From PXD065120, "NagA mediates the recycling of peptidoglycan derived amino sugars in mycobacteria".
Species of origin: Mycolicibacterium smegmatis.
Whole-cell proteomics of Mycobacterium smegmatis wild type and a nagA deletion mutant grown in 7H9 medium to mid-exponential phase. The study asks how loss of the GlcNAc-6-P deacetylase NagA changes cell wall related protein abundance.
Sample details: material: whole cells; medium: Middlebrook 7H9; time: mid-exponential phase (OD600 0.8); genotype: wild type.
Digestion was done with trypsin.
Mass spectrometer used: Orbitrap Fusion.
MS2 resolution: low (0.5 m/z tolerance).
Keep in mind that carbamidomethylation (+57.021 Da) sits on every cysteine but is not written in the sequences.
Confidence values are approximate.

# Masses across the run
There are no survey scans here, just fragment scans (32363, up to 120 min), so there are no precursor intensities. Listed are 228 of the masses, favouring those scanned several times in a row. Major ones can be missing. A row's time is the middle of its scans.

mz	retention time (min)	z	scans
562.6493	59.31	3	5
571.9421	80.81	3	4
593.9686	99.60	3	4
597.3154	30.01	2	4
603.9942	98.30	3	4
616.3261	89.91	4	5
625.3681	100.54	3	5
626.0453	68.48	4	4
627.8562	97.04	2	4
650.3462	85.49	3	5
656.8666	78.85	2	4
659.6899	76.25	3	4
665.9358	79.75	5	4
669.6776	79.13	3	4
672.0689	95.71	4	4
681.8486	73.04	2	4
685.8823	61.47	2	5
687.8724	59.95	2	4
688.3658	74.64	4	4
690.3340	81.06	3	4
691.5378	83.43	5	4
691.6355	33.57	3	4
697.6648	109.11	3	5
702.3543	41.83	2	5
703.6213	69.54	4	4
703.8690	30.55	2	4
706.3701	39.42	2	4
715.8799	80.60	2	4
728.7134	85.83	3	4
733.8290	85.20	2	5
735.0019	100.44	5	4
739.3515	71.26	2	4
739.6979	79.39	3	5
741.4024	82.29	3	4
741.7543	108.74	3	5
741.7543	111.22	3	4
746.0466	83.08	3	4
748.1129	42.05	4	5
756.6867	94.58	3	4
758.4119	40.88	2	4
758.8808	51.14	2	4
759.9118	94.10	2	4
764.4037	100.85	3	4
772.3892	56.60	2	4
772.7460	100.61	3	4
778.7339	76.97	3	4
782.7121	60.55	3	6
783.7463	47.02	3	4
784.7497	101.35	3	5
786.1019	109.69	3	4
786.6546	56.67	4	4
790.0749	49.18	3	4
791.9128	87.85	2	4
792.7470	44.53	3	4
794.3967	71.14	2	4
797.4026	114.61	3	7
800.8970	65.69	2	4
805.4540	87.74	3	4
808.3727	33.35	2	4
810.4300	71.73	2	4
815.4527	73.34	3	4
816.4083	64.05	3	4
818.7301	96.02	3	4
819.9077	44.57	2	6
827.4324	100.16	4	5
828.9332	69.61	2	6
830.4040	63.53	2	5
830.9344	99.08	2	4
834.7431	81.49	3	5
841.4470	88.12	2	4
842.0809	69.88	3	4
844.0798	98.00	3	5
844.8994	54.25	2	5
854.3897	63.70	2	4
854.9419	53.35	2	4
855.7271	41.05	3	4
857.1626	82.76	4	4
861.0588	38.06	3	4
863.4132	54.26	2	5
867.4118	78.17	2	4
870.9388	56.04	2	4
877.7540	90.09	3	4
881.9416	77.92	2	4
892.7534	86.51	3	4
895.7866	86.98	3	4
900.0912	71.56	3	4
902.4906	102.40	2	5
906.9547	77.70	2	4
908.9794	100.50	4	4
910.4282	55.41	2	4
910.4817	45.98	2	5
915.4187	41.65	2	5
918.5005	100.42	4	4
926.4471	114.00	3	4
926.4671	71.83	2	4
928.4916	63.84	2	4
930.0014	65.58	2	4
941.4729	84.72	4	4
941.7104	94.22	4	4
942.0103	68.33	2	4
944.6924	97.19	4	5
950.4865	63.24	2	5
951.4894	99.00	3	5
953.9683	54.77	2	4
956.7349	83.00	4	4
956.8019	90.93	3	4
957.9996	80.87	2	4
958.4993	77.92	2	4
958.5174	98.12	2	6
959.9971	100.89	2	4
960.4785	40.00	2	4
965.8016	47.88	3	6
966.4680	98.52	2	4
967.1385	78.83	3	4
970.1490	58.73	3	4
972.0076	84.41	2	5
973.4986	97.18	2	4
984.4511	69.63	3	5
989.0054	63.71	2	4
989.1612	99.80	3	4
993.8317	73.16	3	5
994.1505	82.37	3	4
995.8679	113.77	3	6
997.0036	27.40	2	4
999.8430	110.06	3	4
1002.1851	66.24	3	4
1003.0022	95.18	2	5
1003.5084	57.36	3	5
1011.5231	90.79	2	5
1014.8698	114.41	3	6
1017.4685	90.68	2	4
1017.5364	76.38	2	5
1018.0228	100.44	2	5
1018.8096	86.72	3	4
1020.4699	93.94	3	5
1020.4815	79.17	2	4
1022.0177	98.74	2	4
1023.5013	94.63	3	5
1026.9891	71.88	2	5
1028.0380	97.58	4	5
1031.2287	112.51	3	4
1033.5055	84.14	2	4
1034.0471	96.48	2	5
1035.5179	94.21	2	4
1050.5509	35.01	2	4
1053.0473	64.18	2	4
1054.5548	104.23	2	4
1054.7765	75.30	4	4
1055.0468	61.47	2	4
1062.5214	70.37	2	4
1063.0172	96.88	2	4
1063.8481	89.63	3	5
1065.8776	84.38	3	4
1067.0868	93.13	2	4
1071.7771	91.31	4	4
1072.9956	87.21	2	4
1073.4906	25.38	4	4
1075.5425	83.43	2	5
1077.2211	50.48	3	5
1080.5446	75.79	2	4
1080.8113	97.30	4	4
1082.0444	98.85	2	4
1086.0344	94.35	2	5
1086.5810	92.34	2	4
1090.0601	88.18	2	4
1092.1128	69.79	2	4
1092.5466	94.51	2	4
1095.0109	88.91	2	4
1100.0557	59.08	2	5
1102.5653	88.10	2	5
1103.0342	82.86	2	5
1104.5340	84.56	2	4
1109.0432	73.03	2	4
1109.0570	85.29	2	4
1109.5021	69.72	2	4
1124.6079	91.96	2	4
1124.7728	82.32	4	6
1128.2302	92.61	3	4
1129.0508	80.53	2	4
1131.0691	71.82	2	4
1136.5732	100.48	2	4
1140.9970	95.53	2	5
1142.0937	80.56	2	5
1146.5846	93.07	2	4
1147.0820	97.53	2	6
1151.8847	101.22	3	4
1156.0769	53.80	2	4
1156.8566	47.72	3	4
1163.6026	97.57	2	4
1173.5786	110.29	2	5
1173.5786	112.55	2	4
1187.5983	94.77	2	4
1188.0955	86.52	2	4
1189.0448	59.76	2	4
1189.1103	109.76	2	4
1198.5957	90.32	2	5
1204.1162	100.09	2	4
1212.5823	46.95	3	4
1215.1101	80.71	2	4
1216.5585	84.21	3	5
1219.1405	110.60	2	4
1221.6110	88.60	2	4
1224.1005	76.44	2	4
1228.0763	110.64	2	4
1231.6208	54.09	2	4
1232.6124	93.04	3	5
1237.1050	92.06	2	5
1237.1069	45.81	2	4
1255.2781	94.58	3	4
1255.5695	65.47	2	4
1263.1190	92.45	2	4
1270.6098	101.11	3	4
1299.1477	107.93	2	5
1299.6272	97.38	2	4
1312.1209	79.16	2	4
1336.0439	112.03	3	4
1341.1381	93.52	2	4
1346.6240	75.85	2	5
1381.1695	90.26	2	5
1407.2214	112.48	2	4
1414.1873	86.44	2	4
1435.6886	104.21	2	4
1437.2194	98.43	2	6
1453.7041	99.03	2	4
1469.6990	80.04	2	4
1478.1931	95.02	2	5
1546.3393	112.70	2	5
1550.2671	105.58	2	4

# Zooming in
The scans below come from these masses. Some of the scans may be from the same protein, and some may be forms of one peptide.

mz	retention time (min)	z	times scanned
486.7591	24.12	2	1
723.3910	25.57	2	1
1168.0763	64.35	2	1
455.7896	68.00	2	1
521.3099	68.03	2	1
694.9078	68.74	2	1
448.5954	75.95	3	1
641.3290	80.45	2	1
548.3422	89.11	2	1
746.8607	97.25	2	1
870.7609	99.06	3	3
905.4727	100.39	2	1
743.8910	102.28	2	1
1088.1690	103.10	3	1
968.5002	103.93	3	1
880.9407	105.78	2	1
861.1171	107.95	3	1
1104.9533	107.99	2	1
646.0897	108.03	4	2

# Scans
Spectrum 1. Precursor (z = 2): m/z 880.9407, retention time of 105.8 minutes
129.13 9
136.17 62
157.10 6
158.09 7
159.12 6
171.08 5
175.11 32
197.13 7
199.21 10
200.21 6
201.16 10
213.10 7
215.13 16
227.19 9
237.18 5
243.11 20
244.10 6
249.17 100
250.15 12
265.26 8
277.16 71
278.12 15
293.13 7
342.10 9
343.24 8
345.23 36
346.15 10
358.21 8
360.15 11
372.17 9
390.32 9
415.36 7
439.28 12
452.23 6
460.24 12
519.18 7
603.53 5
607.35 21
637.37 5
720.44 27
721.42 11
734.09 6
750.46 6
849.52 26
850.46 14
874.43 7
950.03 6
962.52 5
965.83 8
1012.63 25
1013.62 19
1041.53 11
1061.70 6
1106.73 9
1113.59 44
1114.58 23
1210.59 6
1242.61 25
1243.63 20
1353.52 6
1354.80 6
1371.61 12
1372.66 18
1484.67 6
Candidates, best first:
1) YLLEETYELFDAVR: 99%
Fragment assignments: y1-H2O at 157.10, y1-NH3 at 158.09, y1 at 175.11, a2 at 249.17, b2 at 277.16, y3 at 345.23, b3-H2O at 372.17, b3 at 390.32, y4 at 460.24, b4 at 519.18, y5 at 607.35, y6 at 720.44, y7 at 849.52, y7 isotope at 850.46, y8 at 1012.63, y8 isotope at 1013.62, b8 at 1041.53, y9 at 1113.59, y9 isotope at 1114.58, y10 at 1242.61, y10 isotope at 1243.63, y11-H2O at 1353.52, y11 at 1371.61, y12 at 1484.67

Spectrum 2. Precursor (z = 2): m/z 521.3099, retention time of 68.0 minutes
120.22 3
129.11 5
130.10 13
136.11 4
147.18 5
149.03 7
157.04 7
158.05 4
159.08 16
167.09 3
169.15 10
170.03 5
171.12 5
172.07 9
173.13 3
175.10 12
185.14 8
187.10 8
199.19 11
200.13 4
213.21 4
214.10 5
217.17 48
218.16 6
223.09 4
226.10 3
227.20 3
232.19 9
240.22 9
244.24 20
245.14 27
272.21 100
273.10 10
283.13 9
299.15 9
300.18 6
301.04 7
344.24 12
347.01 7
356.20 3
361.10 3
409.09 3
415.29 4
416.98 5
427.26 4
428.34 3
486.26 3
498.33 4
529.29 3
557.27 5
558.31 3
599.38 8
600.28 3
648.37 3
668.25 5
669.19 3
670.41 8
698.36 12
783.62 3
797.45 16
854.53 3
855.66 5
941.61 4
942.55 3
Candidates, best first:
1) MIVVLVDPR: 99%
Fragment assignments: y1 at 175.10, a2 at 217.17, b2-H2O at 227.20, b2 at 245.14, y2 at 272.21, b3 at 344.24, a4 at 415.29, y4 at 486.26, y5 at 599.38, y5 isotope at 600.28, y6 at 698.36, y7 at 797.45

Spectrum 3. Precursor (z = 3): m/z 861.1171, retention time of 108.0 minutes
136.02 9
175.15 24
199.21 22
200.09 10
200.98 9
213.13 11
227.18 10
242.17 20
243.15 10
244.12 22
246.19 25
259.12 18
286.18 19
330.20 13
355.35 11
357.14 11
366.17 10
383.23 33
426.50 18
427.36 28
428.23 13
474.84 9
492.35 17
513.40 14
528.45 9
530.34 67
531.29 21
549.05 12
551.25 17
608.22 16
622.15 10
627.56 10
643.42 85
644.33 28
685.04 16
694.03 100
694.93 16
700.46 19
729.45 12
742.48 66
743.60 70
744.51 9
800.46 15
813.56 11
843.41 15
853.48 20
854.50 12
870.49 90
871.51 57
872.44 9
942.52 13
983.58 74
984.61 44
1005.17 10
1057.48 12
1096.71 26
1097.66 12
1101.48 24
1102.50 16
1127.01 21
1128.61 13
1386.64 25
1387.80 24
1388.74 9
Candidates, best first:
1) SGNADELREELGDVLLQVLFHAR: 99%
Fragment assignments: y1 at 175.15, y2 at 246.19, b3 at 259.12, b4 at 330.20, y3-NH3 at 366.17, y3 at 383.23, y8++ at 492.35, y4 at 530.34, y4 isotope at 531.29, y9++ at 549.05, b10++ at 551.25, b12-H2O++ at 627.56, y5 at 643.42, y5 isotope at 644.33, b13++ at 694.03, y6 at 742.48, b14++ at 743.60, b8 at 843.41, y7-NH3 at 853.48, y7-NH3 isotope at 854.50, y7 at 870.49, y7 isotope at 871.51, y8 at 983.58, y8 isotope at 984.61, y9 at 1096.71, y9 isotope at 1097.66, b10 at 1101.48, b10 isotope at 1102.50, y19++ at 1127.01, b13 at 1386.64, b13 isotope at 1387.80

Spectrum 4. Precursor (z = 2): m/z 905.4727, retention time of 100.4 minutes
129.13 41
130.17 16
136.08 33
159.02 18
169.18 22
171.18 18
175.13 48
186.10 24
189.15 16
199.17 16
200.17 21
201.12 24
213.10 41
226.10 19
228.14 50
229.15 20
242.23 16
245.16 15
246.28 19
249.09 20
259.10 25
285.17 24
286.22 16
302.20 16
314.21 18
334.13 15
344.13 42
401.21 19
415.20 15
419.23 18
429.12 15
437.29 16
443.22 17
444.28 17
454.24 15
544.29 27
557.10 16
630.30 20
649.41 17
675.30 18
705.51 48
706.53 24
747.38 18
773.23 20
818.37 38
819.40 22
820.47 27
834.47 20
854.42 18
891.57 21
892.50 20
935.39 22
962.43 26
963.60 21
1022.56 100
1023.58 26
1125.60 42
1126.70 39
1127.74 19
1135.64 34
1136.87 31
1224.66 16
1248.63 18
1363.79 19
Candidates, best first:
1) EFGLDLISTSPNVVYR: 99%
Fragment assignments: imm. Y at 136.08, y1 at 175.13, a2 at 249.09, b2-H2O at 259.10, b3 at 334.13, a4 or y3-H2O at 419.23, b4-H2O at 429.12, y3 at 437.29, b5-H2O at 544.29, b6 at 675.30, y6 at 747.38, y7 at 834.47, y8 at 935.39, y9 at 1022.56, y9 isotope at 1023.58, y10 at 1135.64, y11 at 1248.63, y12 at 1363.79

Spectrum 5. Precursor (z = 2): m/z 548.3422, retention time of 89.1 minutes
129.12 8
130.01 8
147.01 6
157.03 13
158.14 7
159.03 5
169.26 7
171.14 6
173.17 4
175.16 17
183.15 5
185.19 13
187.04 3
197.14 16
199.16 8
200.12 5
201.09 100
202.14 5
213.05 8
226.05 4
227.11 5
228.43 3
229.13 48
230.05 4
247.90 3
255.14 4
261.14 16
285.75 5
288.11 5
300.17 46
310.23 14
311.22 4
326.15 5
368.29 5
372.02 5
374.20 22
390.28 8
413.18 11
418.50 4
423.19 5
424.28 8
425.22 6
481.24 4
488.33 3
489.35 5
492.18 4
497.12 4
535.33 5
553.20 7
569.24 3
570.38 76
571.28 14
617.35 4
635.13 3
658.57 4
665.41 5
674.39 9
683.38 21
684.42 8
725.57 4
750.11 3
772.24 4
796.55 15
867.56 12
Candidates, best first:
1) DLAIIPVLNK: 99%
Fragment assignments: y1-H2O at 129.12, y1 at 147.01, a2 at 201.09, b2 at 229.13, y2 at 261.14, b3 at 300.17, y3 at 374.20, b4 at 413.18, y5 at 570.38, y5 isotope at 571.28, y6-H2O at 665.41, y6 at 683.38, y6 isotope at 684.42, y7 at 796.55, y8 at 867.56

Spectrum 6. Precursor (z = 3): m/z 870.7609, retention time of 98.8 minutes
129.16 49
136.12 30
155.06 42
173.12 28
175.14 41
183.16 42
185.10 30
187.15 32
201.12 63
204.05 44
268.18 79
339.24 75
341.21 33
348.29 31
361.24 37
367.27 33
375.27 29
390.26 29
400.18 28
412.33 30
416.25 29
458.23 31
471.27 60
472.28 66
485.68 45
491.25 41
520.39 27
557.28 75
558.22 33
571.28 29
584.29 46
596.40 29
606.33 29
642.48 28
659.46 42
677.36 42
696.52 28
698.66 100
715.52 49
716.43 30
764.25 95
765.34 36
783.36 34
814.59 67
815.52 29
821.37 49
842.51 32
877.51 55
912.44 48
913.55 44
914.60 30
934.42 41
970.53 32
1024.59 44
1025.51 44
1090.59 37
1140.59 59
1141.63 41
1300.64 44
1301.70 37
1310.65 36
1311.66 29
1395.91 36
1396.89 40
Candidates, best first:
1) RGEDVPEELDVAPLGVISEDEWR: 99%
Fragment assignments: a1 at 129.16, y1 at 175.14, y2 at 361.24, b4 at 458.23, b5 at 557.28, b5 isotope at 558.22, b7 at 783.36, y6 at 821.37, b8 at 912.44, y7 at 934.42, b9 at 1025.51, y9 at 1090.59, b10 at 1140.59, b10 isotope at 1141.63, y11 at 1300.64, y11 isotope at 1301.70, b12 at 1310.65, b12 isotope at 1311.66

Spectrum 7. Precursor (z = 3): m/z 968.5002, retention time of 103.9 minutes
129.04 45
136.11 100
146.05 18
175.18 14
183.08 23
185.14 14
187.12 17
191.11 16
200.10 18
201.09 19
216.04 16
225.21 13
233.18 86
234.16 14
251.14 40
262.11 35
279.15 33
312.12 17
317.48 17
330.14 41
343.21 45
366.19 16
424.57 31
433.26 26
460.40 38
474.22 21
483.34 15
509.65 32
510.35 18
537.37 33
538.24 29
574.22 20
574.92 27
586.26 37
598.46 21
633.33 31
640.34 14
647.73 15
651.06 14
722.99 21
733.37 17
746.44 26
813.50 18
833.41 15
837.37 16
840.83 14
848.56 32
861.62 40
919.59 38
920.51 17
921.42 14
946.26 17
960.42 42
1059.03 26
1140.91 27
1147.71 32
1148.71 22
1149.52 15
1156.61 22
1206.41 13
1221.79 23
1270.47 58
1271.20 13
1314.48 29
Candidates, best first:
1) RPALVPVDAVEFLTGDVQYTEEMPVK: 99%
Fragment assignments: a1 or y1-H2O at 129.04, imm. Y at 136.11, y3 at 343.21, b9++ at 460.40, y4 at 474.22, b5 at 537.37, b7 at 733.37, y7 at 833.41, b8 at 848.56, b9 at 919.59, b9 isotope at 920.51, b11 at 1147.71, b11 isotope at 1148.71

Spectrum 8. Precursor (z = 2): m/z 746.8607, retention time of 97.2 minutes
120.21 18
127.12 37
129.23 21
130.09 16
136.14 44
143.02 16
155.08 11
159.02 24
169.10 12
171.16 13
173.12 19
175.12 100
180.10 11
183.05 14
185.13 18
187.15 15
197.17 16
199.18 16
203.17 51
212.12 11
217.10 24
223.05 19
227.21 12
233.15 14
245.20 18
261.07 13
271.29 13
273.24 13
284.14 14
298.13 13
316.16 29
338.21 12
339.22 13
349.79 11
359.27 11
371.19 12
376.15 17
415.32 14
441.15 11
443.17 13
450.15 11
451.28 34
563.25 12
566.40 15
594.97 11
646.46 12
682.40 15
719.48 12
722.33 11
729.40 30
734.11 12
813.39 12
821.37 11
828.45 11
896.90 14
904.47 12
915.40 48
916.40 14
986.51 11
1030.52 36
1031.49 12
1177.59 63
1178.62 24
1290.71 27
Candidates, best first:
1) AMIFDSVYDIYR: 99%
Fragment assignments: imm. F at 120.21, imm. Y at 136.14, y1 or a2 at 175.12, b2-H2O at 185.13, b2 at 203.17, b3-H2O at 298.13, b3 at 316.16, y2 at 338.21, y3 at 451.28, y4 at 566.40, y5 at 729.40, y6 at 828.45, y7 at 915.40, y7 isotope at 916.40, y8 at 1030.52, y8 isotope at 1031.49, y9 at 1177.59, y9 isotope at 1178.62, y10 at 1290.71

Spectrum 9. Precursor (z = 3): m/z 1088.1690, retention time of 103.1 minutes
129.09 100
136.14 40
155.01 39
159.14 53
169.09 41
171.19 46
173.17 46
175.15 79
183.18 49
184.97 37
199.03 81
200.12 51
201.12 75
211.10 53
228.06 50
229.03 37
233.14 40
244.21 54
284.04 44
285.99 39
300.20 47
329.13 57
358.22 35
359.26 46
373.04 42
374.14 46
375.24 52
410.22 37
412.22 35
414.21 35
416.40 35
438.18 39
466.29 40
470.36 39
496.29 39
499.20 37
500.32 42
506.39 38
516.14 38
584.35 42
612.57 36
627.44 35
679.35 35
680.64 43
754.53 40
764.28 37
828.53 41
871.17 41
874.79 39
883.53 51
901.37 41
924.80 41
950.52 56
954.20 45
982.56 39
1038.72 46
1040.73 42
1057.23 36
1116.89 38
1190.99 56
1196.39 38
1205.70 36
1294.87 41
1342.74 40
Candidates, best first:
1) DGQDGADAGDYVLHLIDTPGHVDFTYEVSR: 60%
Fragment assignments: imm. Y at 136.14, b2 at 173.17, y1 at 175.15, y6 or y13++ at 754.53, b15++ at 764.28, y7 at 901.37

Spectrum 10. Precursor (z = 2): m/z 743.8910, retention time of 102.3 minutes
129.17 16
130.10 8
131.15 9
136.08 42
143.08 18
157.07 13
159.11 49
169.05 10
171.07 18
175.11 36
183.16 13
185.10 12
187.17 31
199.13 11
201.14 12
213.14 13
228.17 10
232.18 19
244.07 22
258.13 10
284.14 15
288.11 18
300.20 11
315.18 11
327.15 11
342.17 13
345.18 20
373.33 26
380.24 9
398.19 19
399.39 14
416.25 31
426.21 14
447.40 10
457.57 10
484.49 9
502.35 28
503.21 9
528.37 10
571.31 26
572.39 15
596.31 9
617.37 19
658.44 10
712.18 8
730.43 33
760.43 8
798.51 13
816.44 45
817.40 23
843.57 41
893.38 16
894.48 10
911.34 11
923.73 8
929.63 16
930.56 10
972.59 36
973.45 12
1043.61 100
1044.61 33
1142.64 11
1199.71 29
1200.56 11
Candidates, best first:
1) TGEGVAELLDEVVR: 99%
Fragment assignments: a2 at 131.15, y1-H2O at 157.07, b2 at 159.11, y1 at 175.11, b3 at 288.11, b4-H2O at 327.15, b4 at 345.18, y3 at 373.33, a5 at 416.25, b5-H2O at 426.21, y4 at 502.35, y4 isotope at 503.21, y5 at 617.37, y6 at 730.43, y7 at 843.57, y8 at 972.59, y8 isotope at 973.45, y9 at 1043.61, y9 isotope at 1044.61, y10 at 1142.64, y11 at 1199.71, y11 isotope at 1200.56

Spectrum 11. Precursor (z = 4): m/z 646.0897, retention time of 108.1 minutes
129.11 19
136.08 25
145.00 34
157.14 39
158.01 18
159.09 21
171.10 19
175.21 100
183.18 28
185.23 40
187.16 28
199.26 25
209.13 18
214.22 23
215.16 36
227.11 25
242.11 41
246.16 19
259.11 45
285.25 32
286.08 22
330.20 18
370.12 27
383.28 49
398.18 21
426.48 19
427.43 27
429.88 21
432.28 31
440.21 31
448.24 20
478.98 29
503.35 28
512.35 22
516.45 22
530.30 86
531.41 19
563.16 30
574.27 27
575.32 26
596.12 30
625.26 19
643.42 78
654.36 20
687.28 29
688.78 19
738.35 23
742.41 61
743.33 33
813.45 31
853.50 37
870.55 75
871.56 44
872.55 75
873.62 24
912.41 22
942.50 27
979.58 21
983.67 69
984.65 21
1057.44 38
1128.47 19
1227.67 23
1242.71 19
Same neutral mass as scan 3, at another charge and at about the same time. Recurring here: that scan's y1, y2, y3, y4, y5, y6, y7 and y8.
Candidates, best first:
1) SGNADELREELGDVLLQVLFHAR: 99%
Fragment assignments: b2 at 145.00, y1-H2O at 157.14, y1 at 175.21, b3-NH3 at 242.11, y2 at 246.16, b3 at 259.11, b4 at 330.20, y3 at 383.28, y4-H2O at 512.35, y4 at 530.30, y4 isotope at 531.41, b6 at 574.27, y5 at 643.42, b7 at 687.28, y6 at 742.41, y6 isotope at 743.33, y21+++ at 813.45, y7-NH3 at 853.50, y7 at 870.55, y7 isotope at 871.56, y8 at 983.67, y8 isotope at 984.65

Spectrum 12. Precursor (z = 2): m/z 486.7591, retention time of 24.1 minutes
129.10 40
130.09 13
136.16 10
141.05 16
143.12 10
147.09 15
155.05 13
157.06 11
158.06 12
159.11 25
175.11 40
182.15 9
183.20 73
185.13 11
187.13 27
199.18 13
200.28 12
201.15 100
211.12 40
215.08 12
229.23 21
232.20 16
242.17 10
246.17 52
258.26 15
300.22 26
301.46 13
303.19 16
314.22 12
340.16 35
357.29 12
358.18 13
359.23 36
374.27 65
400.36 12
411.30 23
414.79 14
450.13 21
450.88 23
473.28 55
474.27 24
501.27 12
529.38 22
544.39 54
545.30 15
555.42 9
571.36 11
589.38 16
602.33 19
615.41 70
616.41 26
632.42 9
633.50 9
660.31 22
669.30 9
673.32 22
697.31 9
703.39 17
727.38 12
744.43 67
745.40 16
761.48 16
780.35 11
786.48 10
Candidates, best first:
1) EVEAAVAAGR: 99%
Fragment assignments: y1 at 175.11, a2 at 201.15, b2-H2O at 211.12, b2 at 229.23, y2 at 232.20, y3 at 303.19, b3-H2O at 340.16, b3 at 358.18, y4 at 374.27, b4-H2O at 411.30, y5 at 473.28, y5 isotope at 474.27, y6 at 544.39, y6 isotope at 545.30, y7 at 615.41, y7 isotope at 616.41, y8-NH3 at 727.38, y8 at 744.43, y8 isotope at 745.40

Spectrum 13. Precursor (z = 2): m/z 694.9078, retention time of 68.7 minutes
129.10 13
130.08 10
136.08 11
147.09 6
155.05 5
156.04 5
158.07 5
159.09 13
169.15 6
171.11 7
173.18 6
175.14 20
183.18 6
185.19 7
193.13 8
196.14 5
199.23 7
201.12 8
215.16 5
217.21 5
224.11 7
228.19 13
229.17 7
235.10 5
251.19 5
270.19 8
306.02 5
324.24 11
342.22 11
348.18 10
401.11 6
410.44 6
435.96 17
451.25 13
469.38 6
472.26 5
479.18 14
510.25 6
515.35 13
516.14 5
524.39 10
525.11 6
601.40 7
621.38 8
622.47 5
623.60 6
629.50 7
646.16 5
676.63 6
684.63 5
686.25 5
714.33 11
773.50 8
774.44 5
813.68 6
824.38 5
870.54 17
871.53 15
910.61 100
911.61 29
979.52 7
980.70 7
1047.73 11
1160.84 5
Candidates, best first:
1) MPLHPVAIELLR: 99%
Fragment assignments: y1-NH3 at 158.07, y1 at 175.14, a2 at 201.12, b2 at 229.17, y2-H2O at 270.19, b3-H2O at 324.24, b3 at 342.22, a4 at 451.25, b4 at 479.18, y9-H2O++ at 515.35, y9++ at 524.39, y11++ at 629.50, y6 at 714.33, y7 at 813.68, y8 at 910.61, y8 isotope at 911.61, y9 at 1047.73, y10 at 1160.84

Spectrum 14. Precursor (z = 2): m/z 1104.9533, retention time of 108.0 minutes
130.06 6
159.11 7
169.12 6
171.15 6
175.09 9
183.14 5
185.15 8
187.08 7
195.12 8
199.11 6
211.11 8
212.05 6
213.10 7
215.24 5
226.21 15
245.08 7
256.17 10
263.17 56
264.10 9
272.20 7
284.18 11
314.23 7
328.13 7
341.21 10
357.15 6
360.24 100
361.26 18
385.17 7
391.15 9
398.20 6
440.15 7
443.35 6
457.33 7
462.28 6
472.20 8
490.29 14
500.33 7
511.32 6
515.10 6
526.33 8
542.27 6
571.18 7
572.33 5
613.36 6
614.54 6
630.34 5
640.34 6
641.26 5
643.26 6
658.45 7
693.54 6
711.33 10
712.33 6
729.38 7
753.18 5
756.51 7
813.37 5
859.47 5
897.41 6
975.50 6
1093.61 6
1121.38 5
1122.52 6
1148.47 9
Candidates, best first:
1) DDPWGSAPASGSFSGADDEPPF: 90%
Fragment assignments: imm. W at 159.11, b2-H2O at 213.10, y2-H2O at 245.08, y2 at 263.17, b3 at 328.13, y3 at 360.24, y3 isotope at 361.26, y4-NH3 at 472.20, b5 at 571.18, a6 at 630.34, b6-H2O at 640.34, b6 at 658.45, b7-H2O at 711.33, b7 at 729.38, b9 at 897.41

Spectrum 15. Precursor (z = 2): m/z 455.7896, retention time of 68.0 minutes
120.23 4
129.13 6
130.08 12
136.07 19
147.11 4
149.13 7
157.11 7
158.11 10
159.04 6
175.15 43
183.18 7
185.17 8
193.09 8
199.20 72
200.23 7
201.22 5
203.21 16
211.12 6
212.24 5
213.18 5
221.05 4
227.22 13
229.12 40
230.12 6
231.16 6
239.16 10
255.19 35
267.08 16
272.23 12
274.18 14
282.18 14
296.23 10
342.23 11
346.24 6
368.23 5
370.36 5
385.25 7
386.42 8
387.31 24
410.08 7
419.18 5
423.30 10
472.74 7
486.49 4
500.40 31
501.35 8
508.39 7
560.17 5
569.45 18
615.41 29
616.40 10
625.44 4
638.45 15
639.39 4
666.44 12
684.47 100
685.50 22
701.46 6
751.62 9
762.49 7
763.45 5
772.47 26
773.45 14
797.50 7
Relative to scan 2, this peptide measures about 131.04 Da lighter. The peaks in common include that scan's y1, y2 and y7.
Candidates, best first:
1) IVVLVDPR: 80%
Fragment assignments: y1-H2O at 157.11, y1-NH3 at 158.11, y1 at 175.15, a2 at 185.17, y2-NH3 at 255.19, y2 at 272.23, y3 at 387.31, y7 at 797.50

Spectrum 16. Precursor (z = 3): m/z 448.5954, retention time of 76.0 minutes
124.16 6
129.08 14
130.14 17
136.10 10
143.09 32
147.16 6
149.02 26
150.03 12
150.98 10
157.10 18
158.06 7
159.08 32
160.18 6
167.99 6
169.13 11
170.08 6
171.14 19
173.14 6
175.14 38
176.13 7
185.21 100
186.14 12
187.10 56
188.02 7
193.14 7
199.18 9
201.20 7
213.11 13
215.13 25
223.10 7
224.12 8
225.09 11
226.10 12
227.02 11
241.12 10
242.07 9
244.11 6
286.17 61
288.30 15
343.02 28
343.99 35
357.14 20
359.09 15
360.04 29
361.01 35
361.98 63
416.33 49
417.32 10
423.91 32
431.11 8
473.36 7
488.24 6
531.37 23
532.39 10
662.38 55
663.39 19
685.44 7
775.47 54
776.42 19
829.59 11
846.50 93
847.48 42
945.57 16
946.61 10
Candidates, best first:
1) LVDAVALMDKLR: 99%
Fragment assignments: y1-H2O at 157.10, y1 at 175.14, a2 at 185.21, b2 at 213.11, y2 at 288.30, y3 at 416.33, y3 isotope at 417.32, y7++ at 423.91, y8++ at 473.36, y4 at 531.37, y4 isotope at 532.39, y5 at 662.38, y5 isotope at 663.39, y6 at 775.47, y6 isotope at 776.42, y7 at 846.50, y7 isotope at 847.48, y8 at 945.57, y8 isotope at 946.61

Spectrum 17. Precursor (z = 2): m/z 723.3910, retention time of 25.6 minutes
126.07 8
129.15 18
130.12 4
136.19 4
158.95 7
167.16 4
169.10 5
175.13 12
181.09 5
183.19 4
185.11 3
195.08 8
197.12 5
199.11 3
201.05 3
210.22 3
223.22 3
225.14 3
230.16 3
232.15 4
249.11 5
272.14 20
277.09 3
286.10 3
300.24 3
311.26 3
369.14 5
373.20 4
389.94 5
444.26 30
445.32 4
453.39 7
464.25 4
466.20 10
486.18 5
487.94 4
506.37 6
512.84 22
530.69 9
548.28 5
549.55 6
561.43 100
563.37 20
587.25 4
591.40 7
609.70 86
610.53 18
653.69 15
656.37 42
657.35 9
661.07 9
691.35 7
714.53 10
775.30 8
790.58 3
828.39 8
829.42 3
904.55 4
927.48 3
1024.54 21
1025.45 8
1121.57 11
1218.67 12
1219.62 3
Candidates, best first:
1) KVPPPVGDPDAPTR: 99%
Fragment assignments: y1 at 175.13, b2-H2O at 210.22, y3 at 373.20, y4 at 444.26, y4 isotope at 445.32, y9++ at 464.25, y10++ at 512.84, y11++ at 561.43, y12++ at 609.70, y6 at 656.37, y6 isotope at 657.35, parent-H2O++ at 714.53, b8 at 790.58, y8 at 828.39, y8 isotope at 829.42, y9 at 927.48, y10 at 1024.54, y10 isotope at 1025.45, y11 at 1121.57, y12 at 1218.67, y12 isotope at 1219.62

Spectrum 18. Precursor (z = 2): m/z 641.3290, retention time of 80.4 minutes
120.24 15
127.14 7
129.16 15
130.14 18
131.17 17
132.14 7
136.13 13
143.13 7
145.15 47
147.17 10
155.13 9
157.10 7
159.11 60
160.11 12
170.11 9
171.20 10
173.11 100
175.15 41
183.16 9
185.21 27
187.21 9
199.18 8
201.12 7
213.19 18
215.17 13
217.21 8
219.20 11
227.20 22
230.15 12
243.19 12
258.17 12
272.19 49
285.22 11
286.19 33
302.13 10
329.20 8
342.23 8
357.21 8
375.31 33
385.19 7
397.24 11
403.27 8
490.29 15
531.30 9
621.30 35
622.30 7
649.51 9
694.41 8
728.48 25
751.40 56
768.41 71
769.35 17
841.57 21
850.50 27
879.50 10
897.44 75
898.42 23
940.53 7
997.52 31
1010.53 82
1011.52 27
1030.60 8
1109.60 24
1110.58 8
Candidates, best first:
1) TAVLEFMDTVR: 99%
Fragment assignments: imm. F at 120.24, a2 at 145.15, b2-H2O at 155.13, y1-H2O at 157.10, b2 at 173.11, y1 at 175.15, b3 at 272.19, y3 at 375.31, b4 at 385.19, y4 at 490.29, y5 at 621.30, y5 isotope at 622.30, y6-NH3 at 751.40, y6 at 768.41, y6 isotope at 769.35, a8 or y7-H2O at 879.50, y7 at 897.44, y7 isotope at 898.42, y8 at 1010.53, y8 isotope at 1011.52, y9 at 1109.60, y9 isotope at 1110.58

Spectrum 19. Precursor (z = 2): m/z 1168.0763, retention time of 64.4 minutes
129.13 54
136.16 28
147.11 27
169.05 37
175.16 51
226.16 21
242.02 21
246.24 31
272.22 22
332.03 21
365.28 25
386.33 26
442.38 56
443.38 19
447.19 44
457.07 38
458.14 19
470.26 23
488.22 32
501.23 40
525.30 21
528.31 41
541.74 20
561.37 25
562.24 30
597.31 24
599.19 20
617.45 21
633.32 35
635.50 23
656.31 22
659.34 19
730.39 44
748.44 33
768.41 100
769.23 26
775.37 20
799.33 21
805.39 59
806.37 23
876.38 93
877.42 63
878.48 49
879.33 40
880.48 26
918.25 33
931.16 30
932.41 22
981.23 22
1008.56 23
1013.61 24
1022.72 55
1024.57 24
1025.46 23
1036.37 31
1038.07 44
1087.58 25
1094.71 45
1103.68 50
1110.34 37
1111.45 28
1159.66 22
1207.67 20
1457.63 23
Candidates, best first:
1) PAYDGEDAPVLLSSDPEHPVVK: 99%
Fragment assignments: y1-H2O at 129.13, imm. Y at 136.16, y1 at 147.11, b2 at 169.05, y2 at 246.24, b3 at 332.03, y4 at 442.38, y4 isotope at 443.38, b4 at 447.19, y5-H2O at 561.37, b6 at 633.32, b7-H2O at 730.39, b7 at 748.44, y7 at 805.39, y7 isotope at 806.37, y10 at 1094.71, y11 at 1207.67

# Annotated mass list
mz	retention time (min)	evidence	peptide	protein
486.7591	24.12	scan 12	EVEAAVAAGR	mazG
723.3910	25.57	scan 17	KVPPPVGDPDAPTR	lepA
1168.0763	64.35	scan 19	PAYDGEDAPVLLSSDPEHPVVK	mazG
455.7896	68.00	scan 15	IVVLVDPR (uncertain)	mazG, if the peptide is right
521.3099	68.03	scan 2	MIVVLVDPR	mazG
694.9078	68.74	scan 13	MPLHPVAIELLR	L-threonylcarbamoyladenylate synthase (I7FIS1)
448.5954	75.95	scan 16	LVDAVALMDKLR	mazG
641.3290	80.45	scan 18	TAVLEFMDTVR	mazG
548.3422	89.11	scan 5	DLAIIPVLNK	lepA
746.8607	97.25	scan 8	AMIFDSVYDIYR	lepA
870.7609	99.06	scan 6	RGEDVPEELDVAPLGVISEDEWR	mazG
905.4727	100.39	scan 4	EFGLDLISTSPNVVYR	lepA
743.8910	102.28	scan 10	TGEGVAELLDEVVR	lepA
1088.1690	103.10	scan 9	DGQDGADAGDYVLHLIDTPGHVDFTYEVSR (uncertain)	lepA, if the peptide is right
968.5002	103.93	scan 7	RPALVPVDAVEFLTGDVQYTEEMPVK	mazG
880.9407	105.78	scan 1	YLLEETYELFDAVR	mazG
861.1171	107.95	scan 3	SGNADELREELGDVLLQVLFHAR	mazG
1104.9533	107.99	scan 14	DDPWGSAPASGSFSGADDEPPF	ssb
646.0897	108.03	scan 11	SGNADELREELGDVLLQVLFHAR	mazG

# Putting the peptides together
- Scans 1, 2, 3, 6, 7, 11, 12, 16, 18 and 19: 9 peptides of Nucleoside triphosphate pyrophosphohydrolase (mazG, A0R3C4). These scans cover residues 1-35, 45-66, 87-98, 115-151 and 264-307 of its 324 residues. Scan 15 may belong here too.
- Scans 4, 5, 8, 10 and 17: 5 peptides of Elongation factor 4 (lepA, I7G5I5). These scans cover residues 178-187, 220-259 and 413-428 of its 658 residues. Scan 9 may belong here too.